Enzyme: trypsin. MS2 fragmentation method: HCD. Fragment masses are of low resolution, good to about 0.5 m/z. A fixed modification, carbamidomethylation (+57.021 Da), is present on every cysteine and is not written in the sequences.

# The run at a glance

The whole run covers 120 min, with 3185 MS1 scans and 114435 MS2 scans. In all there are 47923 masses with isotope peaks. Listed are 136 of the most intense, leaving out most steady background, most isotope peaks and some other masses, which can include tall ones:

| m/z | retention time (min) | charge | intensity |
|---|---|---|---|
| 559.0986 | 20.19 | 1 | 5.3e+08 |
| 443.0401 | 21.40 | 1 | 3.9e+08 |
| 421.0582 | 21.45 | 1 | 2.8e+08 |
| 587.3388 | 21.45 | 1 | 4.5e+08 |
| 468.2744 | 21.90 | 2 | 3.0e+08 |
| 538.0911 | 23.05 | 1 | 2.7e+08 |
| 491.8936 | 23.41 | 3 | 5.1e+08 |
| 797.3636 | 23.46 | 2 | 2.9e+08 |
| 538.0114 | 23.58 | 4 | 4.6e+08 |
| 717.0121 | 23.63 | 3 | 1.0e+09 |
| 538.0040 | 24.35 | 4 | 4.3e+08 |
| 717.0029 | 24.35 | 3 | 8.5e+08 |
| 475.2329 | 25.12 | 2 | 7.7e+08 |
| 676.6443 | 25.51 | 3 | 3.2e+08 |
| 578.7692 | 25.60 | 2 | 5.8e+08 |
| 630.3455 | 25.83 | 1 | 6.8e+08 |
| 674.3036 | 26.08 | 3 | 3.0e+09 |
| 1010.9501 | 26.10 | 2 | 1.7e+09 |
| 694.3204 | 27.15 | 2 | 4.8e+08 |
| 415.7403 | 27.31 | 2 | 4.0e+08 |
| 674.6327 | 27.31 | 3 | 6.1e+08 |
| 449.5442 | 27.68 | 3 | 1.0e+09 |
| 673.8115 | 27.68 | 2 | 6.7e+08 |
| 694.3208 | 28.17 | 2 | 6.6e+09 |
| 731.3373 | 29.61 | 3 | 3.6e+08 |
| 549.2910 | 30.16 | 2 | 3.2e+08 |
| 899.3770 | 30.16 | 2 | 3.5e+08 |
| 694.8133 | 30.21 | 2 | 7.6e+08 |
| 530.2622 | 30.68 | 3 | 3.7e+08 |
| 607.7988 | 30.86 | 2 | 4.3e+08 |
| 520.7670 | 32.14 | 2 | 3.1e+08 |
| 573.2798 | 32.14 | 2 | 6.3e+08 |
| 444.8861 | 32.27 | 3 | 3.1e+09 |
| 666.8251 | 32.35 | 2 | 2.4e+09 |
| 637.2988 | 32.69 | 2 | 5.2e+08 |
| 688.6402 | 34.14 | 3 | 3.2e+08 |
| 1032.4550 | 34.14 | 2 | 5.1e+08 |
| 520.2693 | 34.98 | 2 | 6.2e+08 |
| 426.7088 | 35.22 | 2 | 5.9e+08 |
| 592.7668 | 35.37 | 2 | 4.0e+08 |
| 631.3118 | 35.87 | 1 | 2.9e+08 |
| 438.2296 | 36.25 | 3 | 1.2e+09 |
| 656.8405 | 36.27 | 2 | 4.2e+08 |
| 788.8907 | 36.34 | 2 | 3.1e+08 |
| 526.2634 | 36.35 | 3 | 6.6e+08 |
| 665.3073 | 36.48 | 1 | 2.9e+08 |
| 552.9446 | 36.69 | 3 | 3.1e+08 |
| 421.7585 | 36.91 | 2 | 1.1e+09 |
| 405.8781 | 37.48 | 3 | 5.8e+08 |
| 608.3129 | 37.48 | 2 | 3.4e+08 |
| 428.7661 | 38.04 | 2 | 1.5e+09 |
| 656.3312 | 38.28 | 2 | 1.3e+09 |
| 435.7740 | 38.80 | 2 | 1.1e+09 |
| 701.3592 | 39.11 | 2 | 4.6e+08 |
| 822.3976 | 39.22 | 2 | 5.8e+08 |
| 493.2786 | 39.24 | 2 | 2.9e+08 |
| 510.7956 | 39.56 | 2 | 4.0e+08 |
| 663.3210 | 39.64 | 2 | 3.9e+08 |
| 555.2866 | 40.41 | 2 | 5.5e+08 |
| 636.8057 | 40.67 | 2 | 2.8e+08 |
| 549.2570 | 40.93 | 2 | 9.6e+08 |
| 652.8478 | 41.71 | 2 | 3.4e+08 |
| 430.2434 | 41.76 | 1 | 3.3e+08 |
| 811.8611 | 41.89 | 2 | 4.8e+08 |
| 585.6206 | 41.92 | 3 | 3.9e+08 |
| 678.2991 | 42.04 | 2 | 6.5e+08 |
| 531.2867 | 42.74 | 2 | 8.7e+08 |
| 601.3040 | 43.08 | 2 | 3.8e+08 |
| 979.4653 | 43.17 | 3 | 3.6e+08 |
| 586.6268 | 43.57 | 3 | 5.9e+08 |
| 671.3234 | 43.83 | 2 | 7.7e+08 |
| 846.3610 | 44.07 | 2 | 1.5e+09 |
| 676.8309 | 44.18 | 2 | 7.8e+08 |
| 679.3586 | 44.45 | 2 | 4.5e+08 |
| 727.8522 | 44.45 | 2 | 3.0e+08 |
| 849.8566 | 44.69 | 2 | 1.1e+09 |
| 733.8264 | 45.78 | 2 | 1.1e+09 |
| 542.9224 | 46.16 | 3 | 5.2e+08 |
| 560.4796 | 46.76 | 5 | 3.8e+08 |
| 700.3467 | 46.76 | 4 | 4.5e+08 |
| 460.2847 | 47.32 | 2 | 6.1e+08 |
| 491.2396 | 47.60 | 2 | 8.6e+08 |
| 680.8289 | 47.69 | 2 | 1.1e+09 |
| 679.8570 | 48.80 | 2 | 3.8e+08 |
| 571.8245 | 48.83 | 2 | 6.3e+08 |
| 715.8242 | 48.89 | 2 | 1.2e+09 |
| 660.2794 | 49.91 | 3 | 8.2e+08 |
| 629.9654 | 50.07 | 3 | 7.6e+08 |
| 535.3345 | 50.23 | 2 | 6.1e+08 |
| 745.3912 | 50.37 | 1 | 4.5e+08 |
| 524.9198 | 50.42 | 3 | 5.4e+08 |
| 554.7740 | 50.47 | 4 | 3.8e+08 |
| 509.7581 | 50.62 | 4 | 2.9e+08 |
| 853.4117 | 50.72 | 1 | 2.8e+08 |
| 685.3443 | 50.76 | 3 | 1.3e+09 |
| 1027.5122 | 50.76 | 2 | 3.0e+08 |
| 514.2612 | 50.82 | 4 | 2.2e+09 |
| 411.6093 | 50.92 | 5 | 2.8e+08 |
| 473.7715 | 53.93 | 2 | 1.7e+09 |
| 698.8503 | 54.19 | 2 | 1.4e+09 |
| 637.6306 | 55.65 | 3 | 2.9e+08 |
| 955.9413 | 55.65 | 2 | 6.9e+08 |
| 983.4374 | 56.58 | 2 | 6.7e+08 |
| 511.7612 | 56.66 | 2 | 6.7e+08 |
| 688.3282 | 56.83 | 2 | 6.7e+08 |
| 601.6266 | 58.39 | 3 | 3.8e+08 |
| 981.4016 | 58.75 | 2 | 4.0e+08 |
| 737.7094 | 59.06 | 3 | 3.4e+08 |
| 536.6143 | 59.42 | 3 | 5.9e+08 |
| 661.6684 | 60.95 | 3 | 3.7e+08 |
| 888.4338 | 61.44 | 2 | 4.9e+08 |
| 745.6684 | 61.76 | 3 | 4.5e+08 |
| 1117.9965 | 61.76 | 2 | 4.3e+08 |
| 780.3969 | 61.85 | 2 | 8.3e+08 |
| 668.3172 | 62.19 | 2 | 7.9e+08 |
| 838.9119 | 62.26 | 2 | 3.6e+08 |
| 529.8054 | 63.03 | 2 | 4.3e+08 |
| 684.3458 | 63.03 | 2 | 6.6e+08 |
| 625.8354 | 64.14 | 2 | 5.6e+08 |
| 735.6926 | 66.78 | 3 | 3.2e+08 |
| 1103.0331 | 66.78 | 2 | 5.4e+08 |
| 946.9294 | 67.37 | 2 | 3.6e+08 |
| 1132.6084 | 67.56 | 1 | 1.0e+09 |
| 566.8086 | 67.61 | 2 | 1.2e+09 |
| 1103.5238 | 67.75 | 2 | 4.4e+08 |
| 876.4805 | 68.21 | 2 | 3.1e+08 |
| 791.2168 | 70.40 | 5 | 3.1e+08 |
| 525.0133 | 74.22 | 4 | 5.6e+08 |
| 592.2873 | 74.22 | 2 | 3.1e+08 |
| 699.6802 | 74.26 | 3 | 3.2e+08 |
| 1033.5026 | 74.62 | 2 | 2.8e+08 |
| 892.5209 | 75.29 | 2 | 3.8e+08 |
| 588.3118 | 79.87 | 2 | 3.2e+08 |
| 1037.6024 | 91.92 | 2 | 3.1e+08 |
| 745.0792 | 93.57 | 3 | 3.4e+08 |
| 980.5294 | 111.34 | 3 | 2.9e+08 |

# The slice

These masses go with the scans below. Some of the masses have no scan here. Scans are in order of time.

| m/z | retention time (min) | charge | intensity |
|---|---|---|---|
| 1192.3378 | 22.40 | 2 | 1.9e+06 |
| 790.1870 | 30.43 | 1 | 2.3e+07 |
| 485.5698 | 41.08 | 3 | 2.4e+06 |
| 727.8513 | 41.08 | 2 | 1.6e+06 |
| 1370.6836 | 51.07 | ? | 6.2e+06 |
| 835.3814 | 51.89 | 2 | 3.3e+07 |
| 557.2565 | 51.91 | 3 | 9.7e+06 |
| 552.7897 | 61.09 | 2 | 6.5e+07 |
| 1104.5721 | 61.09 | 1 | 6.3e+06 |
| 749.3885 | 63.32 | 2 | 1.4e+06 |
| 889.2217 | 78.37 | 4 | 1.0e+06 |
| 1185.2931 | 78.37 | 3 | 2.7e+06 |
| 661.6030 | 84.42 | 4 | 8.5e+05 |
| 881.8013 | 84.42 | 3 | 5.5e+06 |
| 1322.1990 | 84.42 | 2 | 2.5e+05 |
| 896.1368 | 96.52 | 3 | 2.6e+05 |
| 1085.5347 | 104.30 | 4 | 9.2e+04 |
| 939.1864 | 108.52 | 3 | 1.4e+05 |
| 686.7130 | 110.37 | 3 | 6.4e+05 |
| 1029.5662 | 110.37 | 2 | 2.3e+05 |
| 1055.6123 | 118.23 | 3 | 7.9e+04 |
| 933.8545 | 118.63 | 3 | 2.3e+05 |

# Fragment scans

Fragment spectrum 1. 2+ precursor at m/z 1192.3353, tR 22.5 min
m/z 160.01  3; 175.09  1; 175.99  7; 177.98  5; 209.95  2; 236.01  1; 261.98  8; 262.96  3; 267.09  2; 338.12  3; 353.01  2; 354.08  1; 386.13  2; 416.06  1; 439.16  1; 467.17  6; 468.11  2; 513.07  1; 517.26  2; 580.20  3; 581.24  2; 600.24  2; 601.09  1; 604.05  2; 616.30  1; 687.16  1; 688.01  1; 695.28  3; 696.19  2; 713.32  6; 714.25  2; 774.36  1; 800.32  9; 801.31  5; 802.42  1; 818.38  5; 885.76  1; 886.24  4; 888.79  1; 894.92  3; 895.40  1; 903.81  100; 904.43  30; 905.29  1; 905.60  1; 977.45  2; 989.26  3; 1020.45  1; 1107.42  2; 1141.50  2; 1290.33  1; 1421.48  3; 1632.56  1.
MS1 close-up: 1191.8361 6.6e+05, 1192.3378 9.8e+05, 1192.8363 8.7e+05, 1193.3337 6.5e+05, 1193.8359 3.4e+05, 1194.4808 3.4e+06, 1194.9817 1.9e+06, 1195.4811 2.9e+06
Fragment annotation: no ion series assigned
Shortlist: none found

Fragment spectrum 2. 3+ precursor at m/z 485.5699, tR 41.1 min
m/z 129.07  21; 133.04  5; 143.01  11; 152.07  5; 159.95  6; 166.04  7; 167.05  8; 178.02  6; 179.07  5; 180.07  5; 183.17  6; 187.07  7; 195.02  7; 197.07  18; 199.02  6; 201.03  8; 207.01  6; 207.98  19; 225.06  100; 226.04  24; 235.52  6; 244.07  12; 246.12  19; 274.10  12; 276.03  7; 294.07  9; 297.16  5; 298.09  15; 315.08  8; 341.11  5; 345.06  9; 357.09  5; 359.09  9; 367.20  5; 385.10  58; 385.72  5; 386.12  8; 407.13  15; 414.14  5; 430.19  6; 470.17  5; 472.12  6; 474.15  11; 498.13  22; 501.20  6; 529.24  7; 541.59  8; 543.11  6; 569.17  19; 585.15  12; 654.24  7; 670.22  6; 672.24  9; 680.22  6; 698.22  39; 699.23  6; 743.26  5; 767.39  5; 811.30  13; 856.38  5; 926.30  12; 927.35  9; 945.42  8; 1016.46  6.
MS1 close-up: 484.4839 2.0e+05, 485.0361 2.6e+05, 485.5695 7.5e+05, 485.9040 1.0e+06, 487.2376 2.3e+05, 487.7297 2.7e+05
Fragment annotation:
529.24	y5
225.06	b2
385.10	b3
498.13	b4
569.17	b5
698.22	b6
811.30	b7
926.30	b8
585.15	b10^2+
207.01	b2-H2O
207.98	b2-NH3
680.22	b6-H2O
357.09	a3
197.07	a2 or y2-H2O
699.23	b6 M+1
Shortlist:
#1 SHCIAEIDKDAVP (confidence 99%)

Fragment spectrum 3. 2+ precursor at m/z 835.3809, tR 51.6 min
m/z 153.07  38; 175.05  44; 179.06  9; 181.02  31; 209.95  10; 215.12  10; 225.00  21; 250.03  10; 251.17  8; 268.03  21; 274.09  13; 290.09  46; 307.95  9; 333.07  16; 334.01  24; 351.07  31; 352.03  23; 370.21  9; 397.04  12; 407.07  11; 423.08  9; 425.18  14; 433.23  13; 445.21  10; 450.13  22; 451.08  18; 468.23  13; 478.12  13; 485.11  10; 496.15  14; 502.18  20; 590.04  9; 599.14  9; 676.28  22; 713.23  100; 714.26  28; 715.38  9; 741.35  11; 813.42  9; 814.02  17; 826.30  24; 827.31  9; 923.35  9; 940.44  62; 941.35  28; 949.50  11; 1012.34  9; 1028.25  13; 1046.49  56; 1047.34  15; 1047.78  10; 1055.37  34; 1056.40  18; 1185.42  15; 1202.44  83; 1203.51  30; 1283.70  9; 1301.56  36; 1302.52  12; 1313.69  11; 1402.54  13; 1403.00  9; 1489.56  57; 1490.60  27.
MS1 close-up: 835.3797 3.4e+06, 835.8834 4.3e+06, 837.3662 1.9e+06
Fragment annotation:
175.05	y1
290.09	y2
502.18	y4
713.23	y6
940.44	y8
1055.37	y9
1202.44	y10
1301.56	y11
1402.54	y12
1489.56	y13
181.02	b1
268.03	b2
468.23	b4
485.11	y4-NH3
599.14	y5-NH3
923.35	y8-NH3
1185.42	y10-NH3
250.03	b2-H2O
351.07	b3-H2O
450.13	b4-H2O
153.07	a1
714.26	y6 M+1
941.35	y8 M+1
1056.40	y9 M+1
1203.51	y10 M+1
1302.52	y11 M+1
1490.60	y13 M+1
Shortlist:
#1 (carb)-HSTVFDNLPNPDDR (confidence 90%)

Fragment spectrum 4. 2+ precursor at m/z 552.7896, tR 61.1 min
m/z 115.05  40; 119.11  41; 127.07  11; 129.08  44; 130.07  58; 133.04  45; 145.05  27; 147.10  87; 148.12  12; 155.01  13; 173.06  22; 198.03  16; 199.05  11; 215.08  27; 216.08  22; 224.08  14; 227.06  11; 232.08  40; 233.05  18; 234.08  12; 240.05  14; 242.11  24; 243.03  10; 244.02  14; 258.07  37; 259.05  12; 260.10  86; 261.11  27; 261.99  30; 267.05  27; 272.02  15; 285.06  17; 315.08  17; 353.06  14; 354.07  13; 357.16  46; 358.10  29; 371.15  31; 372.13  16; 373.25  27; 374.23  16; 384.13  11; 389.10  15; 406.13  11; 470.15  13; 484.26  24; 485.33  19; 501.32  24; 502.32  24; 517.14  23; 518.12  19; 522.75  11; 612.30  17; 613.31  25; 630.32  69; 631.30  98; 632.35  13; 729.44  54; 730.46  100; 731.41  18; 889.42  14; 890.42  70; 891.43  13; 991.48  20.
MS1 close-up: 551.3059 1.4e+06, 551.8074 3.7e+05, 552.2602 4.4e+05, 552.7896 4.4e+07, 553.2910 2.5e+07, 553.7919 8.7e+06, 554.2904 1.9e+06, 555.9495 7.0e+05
Fragment annotation:
147.10	y1
260.10	y2
373.25	y3
501.32	y4
630.32	y5
729.44	y6
889.42	y7
115.05	b1
216.08	b2
129.08	y1-H2O
130.07	y1-NH3
484.26	y4-NH3
613.31	y5-NH3
198.03	b2-H2O
Shortlist:
#1 (carb)-ATCVEQILK (confidence 85%)
#2 other (confidence 15%)

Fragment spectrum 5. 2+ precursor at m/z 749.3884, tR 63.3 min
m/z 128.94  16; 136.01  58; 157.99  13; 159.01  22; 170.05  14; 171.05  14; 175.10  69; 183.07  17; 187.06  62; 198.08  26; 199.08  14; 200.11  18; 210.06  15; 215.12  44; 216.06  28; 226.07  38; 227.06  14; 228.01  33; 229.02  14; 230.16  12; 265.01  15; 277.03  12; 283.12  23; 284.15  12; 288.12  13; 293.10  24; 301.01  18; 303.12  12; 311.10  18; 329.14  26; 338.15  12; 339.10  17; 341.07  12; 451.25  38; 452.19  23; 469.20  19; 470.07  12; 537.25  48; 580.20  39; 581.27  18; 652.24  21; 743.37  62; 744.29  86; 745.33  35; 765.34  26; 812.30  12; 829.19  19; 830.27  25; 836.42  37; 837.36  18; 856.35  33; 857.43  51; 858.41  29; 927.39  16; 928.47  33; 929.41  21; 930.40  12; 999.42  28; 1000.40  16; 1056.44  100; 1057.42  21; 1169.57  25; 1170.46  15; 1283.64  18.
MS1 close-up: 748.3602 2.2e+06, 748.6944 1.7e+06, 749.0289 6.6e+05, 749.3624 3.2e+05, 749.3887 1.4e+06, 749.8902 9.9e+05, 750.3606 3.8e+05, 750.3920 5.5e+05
Fragment annotation:
175.10	y1
303.12	y2
537.25	y4
652.24	y5
765.34	y6
836.42	y7
999.42	y8
1056.44	y9
1169.57	y10
1283.64	y11
215.12	b2
329.14	b3
157.99	y1-NH3
311.10	b3-H2O
187.06	a2
136.01	Y immonium
837.36	y7 M+1
1000.40	y8 M+1
1057.42	y9 M+1
1170.46	y10 M+1
Shortlist:
#1 TLNLGYALDYAQR (confidence 99%)

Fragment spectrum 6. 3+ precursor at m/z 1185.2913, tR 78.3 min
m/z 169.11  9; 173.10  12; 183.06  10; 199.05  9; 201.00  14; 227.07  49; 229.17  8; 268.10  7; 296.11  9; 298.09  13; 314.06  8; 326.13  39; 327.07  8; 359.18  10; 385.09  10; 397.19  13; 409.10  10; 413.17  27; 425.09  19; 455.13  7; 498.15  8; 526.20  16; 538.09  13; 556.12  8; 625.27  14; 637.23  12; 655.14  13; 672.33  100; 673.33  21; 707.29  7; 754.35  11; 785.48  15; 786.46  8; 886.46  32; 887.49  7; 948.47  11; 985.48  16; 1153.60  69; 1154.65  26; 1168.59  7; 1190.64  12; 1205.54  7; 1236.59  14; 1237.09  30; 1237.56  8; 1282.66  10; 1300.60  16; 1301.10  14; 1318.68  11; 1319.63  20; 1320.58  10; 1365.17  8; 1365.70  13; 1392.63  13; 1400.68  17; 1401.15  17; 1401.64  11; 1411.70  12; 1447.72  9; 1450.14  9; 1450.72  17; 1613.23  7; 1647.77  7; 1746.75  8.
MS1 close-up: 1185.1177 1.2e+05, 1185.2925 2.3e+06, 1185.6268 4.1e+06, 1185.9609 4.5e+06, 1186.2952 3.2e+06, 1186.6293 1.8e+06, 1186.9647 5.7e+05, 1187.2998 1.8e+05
Fragment annotation:
359.18	y3
672.33	y6
785.48	y7
886.46	y8
985.48	y9
1153.60	y11
1282.66	y12
1411.70	y13
948.47	y17^2+
1237.09	y23^2+
1300.60	y25^2+
1365.70	y26^2+
1401.15	y27^2+
1450.72	y28^2+
1613.23	y31^2+
201.00	b2
556.12	b5
655.14	b6
754.35	b7
413.17	b8^2+
1392.63	b14
1647.77	b32^2+
183.06	b2-H2O
409.10	b4-H2O
538.09	b5-H2O
637.23	b6-H2O
173.10	a2
673.33	y6 M+1
786.46	y7 M+1
887.49	y8 M+1
1154.65	y11 M+1
Shortlist:
#1 EAEPEVVAEGAPGRPVAELQLEEPAVTLPSEVLK (confidence 99%)

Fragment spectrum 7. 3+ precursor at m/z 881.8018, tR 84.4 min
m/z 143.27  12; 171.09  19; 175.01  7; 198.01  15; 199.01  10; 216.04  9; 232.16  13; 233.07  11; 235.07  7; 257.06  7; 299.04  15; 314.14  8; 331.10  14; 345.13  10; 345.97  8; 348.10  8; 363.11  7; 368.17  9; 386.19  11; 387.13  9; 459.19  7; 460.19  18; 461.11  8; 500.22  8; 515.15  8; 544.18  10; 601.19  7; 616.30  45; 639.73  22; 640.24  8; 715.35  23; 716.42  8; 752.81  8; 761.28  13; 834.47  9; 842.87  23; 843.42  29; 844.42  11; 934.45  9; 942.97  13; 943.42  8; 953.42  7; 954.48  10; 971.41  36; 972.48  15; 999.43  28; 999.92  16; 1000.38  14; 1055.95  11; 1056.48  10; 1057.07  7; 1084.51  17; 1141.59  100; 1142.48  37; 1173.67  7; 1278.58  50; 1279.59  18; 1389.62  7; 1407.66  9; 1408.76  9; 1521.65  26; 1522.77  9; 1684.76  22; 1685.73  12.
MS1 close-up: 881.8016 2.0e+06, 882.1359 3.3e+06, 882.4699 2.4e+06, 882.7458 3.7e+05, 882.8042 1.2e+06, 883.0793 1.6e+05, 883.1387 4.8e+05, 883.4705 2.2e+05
Fragment annotation:
175.01	y1
232.16	y2
331.10	y3
460.19	y4
616.30	y6
715.35	y7
843.42	y8
971.41	y9
1084.51	y10
1141.59	y11
1278.58	y12
639.73	y12^2+
1407.66	y13
1521.65	y14
761.28	y14^2+
1684.76	y15
842.87	y15^2+
942.97	y17^2+
999.43	y18^2+
1055.95	y19^2+
171.09	b2
299.04	b3
386.19	b4
314.14	y3-NH3
953.42	y9-H2O
954.48	y9-NH3
1389.62	y13-H2O
368.17	b4-H2O
515.15	b5-H2O
934.45	y17-NH3^2+ or y17-H2O^2+
716.42	y7 M+1
844.42	y8 M+1
972.48	y9 M+1
1142.48	y11 M+1
1279.59	y12 M+1
1408.76	y13 M+1
1522.77	y14 M+1
1685.73	y15 M+1
Shortlist:
#1 GIQSFLLSIYNEHGIQQVGVEVGR (confidence 99%)

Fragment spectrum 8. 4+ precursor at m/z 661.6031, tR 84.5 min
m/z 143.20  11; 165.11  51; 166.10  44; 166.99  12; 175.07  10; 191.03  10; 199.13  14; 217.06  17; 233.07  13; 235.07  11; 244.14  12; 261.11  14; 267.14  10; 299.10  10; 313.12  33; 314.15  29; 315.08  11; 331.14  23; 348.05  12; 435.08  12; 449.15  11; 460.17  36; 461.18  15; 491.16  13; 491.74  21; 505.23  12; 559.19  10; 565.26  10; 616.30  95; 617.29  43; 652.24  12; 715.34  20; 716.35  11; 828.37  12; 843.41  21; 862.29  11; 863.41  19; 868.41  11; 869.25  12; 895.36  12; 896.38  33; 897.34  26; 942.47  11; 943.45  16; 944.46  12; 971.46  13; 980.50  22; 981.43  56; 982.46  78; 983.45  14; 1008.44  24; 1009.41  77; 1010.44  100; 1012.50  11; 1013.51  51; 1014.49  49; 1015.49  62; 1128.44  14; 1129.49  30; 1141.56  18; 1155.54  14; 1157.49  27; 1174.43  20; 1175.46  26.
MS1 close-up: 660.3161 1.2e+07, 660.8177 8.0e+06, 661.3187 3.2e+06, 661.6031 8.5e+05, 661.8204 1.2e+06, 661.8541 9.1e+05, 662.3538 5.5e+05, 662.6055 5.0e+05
The same neutral mass as scan 7, in a different charge state and at about the same time. Shared peaks include scan 7's y3, y4, y6, y7, y8, y9, y11 and y17^2+.
Fragment annotation:
175.07	y1
331.14	y3
460.17	y4
559.19	y5
616.30	y6
715.34	y7
843.41	y8
971.46	y9
1141.56	y11
943.45	y17^2+
1129.49	y20^2+
299.10	b3
1157.49	b21^2+
313.12	y3-H2O
942.47	b9-NH3
505.23	a5
461.18	y4 M+1
617.29	y6 M+1
716.35	y7 M+1
Shortlist:
#1 GIQSFLLSIYNEHGIQQVGVEVGR (confidence 99%)

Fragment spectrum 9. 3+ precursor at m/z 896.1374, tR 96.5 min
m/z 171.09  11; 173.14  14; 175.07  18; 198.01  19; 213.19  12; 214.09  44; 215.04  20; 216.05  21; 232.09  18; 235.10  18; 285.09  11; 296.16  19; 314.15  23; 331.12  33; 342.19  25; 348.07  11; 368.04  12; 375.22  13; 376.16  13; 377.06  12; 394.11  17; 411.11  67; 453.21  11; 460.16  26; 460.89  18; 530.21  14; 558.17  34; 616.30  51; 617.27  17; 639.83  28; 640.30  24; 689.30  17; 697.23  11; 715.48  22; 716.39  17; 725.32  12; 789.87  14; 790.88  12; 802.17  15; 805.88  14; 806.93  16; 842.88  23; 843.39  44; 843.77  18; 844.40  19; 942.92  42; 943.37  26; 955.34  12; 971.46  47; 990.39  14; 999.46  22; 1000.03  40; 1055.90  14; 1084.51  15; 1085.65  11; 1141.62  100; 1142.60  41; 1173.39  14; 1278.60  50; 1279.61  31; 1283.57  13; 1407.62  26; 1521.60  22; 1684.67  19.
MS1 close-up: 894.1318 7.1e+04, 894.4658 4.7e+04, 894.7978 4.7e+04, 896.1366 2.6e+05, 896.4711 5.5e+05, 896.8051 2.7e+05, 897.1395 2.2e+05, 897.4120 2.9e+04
Relative to scan 7, this peptide measures about 43.01 Da heavier. The peaks in common include that scan's y12, y12^2+, y13, y14, y15, y15^2+, y17^2+ and y18^2+. Moved by the same mass: scan 7's b2 to 214.09, b3 to 342.19.
Fragment annotation:
175.07	y1
232.09	y2
331.12	y3
460.16	y4
616.30	y6
715.48	y7
843.39	y8
971.46	y9
1084.51	y10
1141.62	y11
1278.60	y12
639.83	y12^2+
1407.62	y13
1521.60	y14
1684.67	y15
842.88	y15^2+
942.92	y17^2+
999.46	y18^2+
1173.39	y21^2+
214.09	b2
342.19	b3
689.30	b6
802.17	b14^2+
411.11	b4-H2O
558.17	b5-H2O
314.15	a3 or y3-NH3
617.27	y6 M+1
1085.65	y10 M+1
1142.60	y11 M+1
Shortlist:
#1 (carb)-GIQSFLLSIYNEHGIQQVGVEVGR (confidence 80%)
#2 other (confidence 20%)

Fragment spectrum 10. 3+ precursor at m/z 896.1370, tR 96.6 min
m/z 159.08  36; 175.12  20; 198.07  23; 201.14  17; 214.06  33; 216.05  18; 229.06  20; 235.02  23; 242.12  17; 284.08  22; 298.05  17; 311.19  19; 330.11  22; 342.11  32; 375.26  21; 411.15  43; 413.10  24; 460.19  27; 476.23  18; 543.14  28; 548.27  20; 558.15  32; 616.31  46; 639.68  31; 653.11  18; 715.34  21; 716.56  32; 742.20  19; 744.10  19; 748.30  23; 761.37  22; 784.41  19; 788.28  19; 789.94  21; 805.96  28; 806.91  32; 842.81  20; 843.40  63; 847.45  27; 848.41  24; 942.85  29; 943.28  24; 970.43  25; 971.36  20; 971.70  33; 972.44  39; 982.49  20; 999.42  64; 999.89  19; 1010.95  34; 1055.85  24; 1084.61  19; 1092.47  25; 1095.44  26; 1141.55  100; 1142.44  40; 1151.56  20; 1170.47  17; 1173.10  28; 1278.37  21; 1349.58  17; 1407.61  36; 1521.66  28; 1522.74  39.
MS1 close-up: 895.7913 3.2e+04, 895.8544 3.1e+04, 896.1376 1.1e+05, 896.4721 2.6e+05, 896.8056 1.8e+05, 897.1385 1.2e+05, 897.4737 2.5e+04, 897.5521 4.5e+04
Against scan 7, the neutral mass is about 43.01 Da heavier. The peaks in common include scan 7's y11, y12^2+, y13, y14, y14^2+, y15^2+, y17^2+ and y18^2+. Moved by the same mass: that scan's b2 to 214.06, b3 to 342.11.
Fragment annotation:
175.12	y1
460.19	y4
616.31	y6
715.34	y7
843.40	y8
1084.61	y10
1141.55	y11
639.68	y12^2+
1407.61	y13
1521.66	y14
761.37	y14^2+
842.81	y15^2+
942.85	y17^2+
999.42	y18^2+
1173.10	y21^2+
214.06	b2
342.11	b3
411.15	b4-H2O
558.15	b5-H2O
784.41	b7-H2O
548.27	a5
1142.44	y11 M+1
Shortlist:
#1 (carb)-GIQSFLLSIYNEHGIQQVGVEVGR (confidence 75%)
#2 other (confidence 25%)

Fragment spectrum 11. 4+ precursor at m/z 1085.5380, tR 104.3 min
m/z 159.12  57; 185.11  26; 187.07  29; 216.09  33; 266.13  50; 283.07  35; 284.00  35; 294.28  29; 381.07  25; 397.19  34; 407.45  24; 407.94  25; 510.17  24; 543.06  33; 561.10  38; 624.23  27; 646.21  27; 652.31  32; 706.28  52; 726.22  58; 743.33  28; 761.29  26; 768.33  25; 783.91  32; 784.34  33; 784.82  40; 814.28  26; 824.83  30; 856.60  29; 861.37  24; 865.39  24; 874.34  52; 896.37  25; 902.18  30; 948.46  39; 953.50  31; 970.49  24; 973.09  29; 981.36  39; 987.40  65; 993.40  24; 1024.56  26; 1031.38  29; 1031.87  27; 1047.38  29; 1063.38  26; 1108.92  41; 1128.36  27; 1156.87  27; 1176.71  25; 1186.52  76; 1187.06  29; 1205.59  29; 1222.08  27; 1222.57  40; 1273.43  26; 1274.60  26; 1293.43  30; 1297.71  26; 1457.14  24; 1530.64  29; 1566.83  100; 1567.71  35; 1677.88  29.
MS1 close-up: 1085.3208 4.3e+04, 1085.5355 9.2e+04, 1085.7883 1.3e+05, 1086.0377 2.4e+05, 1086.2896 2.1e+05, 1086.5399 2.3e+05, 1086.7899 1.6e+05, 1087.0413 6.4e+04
Fragment annotation:
294.28	y2
706.28	y5
993.40	y8
1566.83	y13
784.34	y13^2+
1031.38	y18^2+
1186.52	y20^2+
1222.57	y21^2+
216.09	b2
761.29	b7
381.07	b7^2+
874.34	b8
987.40	b9
743.33	b7-H2O
1530.64	b14-NH3
159.12	W immonium
1567.71	y13 M+1
Shortlist:
#1 TNFDPSVLLPSCTDYWAYFGSLTHPPLHESVTWIIFK (confidence 90%)

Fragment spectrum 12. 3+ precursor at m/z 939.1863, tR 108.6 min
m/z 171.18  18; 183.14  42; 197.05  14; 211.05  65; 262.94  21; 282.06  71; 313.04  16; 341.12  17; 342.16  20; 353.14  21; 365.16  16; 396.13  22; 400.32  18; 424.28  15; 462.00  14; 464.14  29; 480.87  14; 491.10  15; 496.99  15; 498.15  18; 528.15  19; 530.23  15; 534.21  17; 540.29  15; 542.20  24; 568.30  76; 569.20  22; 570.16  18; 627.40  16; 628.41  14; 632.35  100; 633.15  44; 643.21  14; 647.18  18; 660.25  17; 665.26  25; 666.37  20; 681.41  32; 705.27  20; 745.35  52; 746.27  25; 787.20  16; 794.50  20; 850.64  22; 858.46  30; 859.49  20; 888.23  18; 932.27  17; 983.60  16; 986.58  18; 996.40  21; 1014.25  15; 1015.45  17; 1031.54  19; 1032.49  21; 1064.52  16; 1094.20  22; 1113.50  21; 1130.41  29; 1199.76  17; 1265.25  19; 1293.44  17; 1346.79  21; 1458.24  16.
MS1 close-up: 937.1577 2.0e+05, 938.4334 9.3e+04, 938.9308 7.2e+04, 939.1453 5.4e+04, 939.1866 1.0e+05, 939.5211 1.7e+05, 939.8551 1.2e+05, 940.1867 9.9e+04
Fragment annotation:
464.14	y4
632.35	y6
745.35	y7
858.46	y8
986.58	y9
1199.76	y12
705.27	y14^2+
171.18	b2
660.25	b6
932.27	b9
1031.54	b10
1130.41	b11
1293.44	b12
530.23	b5-NH3
643.21	b6-NH3
1113.50	b11-NH3
746.27	y7 M+1
859.49	y8 M+1
Shortlist:
#1 AVFDNISQGVVYLPIAAAQILPALM(ox)GK (confidence 99%)

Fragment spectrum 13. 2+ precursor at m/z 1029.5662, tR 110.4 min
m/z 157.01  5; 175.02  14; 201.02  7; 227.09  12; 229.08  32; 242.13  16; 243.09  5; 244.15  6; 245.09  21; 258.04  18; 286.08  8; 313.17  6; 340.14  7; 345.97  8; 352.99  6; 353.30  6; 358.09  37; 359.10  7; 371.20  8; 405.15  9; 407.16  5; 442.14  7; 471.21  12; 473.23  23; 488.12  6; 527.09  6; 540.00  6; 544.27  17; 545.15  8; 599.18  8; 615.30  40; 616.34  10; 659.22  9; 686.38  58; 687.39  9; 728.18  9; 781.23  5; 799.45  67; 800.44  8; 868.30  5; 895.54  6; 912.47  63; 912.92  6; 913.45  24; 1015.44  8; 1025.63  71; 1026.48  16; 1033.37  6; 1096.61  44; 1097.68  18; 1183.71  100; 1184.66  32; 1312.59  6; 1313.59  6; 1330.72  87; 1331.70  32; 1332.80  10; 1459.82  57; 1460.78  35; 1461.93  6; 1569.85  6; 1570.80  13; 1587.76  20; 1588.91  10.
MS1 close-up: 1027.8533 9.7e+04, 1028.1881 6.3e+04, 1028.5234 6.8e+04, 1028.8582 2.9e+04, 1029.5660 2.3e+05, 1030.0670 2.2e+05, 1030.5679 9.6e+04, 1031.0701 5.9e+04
Fragment annotation:
175.02	y1
473.23	y4
544.27	y5
615.30	y6
686.38	y7
799.45	y8
912.47	y9
1025.63	y10
1096.61	y11
1183.71	y12
1330.72	y13
1459.82	y14
1587.76	y15
229.08	b2
358.09	b3
471.21	b4
599.18	b5
728.18	b6
1033.37	b9
157.01	y1-H2O
286.08	y2-NH3
895.54	y9-NH3
1312.59	y13-H2O
1569.85	y15-H2O
1570.80	y15-NH3
340.14	b3-H2O
1015.44	b9-H2O
201.02	a2
359.10	b3 M+1
545.15	y5 M+1
616.34	y6 M+1
687.39	y7 M+1
800.44	y8 M+1
1026.48	y10 M+1
1097.68	y11 M+1
1184.66	y12 M+1
1331.70	y13 M+1
1460.78	y14 M+1
1588.91	y15 M+1
Shortlist:
#1 LDELQEFSAIILAAAGLQR (confidence 99%)

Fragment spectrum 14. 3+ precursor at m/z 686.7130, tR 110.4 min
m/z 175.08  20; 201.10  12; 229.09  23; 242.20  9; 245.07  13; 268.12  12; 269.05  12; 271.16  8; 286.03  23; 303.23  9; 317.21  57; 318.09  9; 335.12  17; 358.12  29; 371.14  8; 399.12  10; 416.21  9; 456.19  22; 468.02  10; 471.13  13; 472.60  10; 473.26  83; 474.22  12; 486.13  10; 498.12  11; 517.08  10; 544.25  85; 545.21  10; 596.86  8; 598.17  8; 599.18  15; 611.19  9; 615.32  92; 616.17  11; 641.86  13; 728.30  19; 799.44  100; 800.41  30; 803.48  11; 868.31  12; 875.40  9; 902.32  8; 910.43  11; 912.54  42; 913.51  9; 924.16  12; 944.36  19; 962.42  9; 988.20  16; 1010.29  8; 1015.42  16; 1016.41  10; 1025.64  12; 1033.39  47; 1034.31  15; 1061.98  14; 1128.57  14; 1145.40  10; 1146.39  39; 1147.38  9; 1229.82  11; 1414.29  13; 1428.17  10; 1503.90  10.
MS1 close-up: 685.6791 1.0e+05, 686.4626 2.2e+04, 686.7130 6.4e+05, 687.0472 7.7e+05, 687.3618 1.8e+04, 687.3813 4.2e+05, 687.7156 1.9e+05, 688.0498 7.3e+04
The same neutral mass as scan 13, at another charge and at about the same time. Shared peaks include scan 13's b9, y1, y4, y5, y6, y8, y9 and y10.
Fragment annotation:
175.08	y1
303.23	y2
416.21	y3
473.26	y4
544.25	y5
615.32	y6
799.44	y8
912.54	y9
1025.64	y10
229.09	b2
358.12	b3
471.13	b4
599.18	b5
728.30	b6
875.40	b7
962.42	b8
1033.39	b9
517.08	b9^2+
1146.39	b10
456.19	y4-NH3
944.36	b8-H2O
1015.42	b9-H2O
1128.57	b10-H2O
201.10	a2
474.22	y4 M+1
545.21	y5 M+1
616.17	y6 M+1
800.41	y8 M+1
913.51	y9 M+1
1016.41	b9-H2O M+1
1034.31	b9 M+1
1147.38	b10 M+1
Shortlist:
#1 LDELQEFSAIILAAAGLQR (confidence 99%)

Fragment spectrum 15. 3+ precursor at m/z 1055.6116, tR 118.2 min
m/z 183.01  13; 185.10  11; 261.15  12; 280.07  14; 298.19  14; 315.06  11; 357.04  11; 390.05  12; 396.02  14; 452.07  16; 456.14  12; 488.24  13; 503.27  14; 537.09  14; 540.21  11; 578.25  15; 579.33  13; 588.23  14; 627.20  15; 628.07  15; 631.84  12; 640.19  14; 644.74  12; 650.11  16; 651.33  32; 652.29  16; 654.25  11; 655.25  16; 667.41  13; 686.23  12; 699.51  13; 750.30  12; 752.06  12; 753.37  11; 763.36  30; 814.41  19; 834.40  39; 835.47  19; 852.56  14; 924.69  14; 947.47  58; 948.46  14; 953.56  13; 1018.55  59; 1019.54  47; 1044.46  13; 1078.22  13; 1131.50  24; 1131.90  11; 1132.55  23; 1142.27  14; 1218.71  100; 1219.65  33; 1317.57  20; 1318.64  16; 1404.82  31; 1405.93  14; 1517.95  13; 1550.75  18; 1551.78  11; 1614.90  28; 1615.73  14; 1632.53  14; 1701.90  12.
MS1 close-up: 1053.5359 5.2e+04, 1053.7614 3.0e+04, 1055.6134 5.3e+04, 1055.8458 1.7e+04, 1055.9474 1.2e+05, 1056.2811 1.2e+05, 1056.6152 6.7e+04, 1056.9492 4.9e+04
Fragment annotation:
503.27	y5
763.36	y7
834.40	y8
947.47	y9
1018.55	y10
1131.50	y11
1218.71	y12
1404.82	y14
1517.95	y15
1614.90	y16
1701.90	y17
651.33	b6
1550.75	b14
924.69	b17^2+
652.29	b6 M+1
835.47	y8 M+1
948.46	y9 M+1
1019.54	y10 M+1
1219.65	y12 M+1
1405.93	y14 M+1
1551.78	b14 M+1
1615.73	y16 M+1
Shortlist:
#1 (pyro)-QLALKNPNKNVIFSPLSVSIALAFLSLGAR (confidence 90%)

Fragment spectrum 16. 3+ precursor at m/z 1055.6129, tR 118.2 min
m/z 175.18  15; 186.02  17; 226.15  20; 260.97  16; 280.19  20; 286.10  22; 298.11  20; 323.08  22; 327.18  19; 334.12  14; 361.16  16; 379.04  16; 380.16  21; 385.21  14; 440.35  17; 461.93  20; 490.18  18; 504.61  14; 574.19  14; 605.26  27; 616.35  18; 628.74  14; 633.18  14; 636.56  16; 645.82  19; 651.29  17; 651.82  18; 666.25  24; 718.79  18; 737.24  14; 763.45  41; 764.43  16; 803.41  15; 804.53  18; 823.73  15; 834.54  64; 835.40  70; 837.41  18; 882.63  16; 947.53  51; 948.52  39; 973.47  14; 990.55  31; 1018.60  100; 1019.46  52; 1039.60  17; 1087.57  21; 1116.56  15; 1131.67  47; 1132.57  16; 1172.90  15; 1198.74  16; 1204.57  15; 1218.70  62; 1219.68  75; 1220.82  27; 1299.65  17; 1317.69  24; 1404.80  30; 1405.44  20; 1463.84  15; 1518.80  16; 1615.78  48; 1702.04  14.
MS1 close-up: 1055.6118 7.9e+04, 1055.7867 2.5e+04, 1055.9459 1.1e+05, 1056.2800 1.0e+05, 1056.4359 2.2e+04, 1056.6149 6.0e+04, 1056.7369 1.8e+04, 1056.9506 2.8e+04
Fragment annotation: no ion series assigned
Shortlist: unidentified

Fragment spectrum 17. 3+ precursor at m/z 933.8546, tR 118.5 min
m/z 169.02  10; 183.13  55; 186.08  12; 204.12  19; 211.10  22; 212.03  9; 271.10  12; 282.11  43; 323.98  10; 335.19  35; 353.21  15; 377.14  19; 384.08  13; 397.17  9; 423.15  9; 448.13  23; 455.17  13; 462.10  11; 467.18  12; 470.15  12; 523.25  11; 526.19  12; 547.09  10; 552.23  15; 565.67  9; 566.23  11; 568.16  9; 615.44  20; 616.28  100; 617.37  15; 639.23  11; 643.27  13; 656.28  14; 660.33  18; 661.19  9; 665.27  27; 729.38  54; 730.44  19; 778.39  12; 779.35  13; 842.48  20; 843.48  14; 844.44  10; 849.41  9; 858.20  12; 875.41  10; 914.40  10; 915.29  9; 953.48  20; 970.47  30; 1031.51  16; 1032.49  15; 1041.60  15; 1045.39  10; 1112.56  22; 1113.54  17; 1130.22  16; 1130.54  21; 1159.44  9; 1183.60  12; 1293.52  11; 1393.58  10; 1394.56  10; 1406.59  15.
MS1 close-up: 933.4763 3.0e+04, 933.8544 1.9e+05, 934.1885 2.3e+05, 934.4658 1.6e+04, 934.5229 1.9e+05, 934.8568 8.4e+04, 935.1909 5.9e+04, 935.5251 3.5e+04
Compared with scan 12, this peptide measures about 16.00 Da lighter. Recurring here: that scan's b6, b10, b11 and b12. Moved by the same mass: that scan's y4 to 448.13, y6 to 616.28, y7 to 729.38, y8 to 842.48, y12 to 1183.60.
Fragment annotation:
204.12	y2
335.19	y3
448.13	y4
616.28	y6
729.38	y7
842.48	y8
1041.60	y10
1112.56	y11
1183.60	y12
547.09	b5
660.33	b6
875.41	b8
1031.51	b10
1130.54	b11
1293.52	b12
1406.59	b13
186.08	y2-H2O
953.48	y9-NH3
643.27	b6-NH3
914.40	b9-H2O
970.47	y9 or b19-H2O^2+
617.37	y6 M+1
661.19	b6 M+1
730.44	y7 M+1
843.48	y8 M+1
Shortlist:
#1 AVFDNISQGVVYLPIAAAQILPALMGK (confidence 99%)

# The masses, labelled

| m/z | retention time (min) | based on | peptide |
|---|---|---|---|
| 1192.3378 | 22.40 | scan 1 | unknown |
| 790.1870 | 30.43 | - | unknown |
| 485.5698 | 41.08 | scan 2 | SHCIAEIDKDAVP |
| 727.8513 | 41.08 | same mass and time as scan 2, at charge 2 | SHCIAEIDKDAVP |
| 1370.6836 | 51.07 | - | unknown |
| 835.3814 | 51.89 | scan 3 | (carb)-HSTVFDNLPNPDDR |
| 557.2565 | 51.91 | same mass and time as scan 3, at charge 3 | (carb)-HSTVFDNLPNPDDR |
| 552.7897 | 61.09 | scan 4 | (carb)-ATCVEQILK |
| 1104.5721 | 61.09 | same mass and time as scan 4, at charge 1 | (carb)-ATCVEQILK |
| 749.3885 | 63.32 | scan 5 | TLNLGYALDYAQR |
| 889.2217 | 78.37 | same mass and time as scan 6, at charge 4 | EAEPEVVAEGAPGRPVAELQLEEPAVTLPSEVLK |
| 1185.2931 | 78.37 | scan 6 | EAEPEVVAEGAPGRPVAELQLEEPAVTLPSEVLK |
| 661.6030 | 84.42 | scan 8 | GIQSFLLSIYNEHGIQQVGVEVGR |
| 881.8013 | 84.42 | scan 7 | GIQSFLLSIYNEHGIQQVGVEVGR |
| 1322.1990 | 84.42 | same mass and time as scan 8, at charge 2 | GIQSFLLSIYNEHGIQQVGVEVGR |
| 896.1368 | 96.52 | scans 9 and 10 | (carb)-GIQSFLLSIYNEHGIQQVGVEVGR (uncertain) |
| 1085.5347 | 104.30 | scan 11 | TNFDPSVLLPSCTDYWAYFGSLTHPPLHESVTWIIFK |
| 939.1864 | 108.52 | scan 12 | AVFDNISQGVVYLPIAAAQILPALM(ox)GK |
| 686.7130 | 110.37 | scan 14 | LDELQEFSAIILAAAGLQR |
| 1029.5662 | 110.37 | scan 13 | LDELQEFSAIILAAAGLQR |
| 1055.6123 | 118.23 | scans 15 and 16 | (pyro)-QLALKNPNKNVIFSPLSVSIALAFLSLGAR |
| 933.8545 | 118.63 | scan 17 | AVFDNISQGVVYLPIAAAQILPALMGK |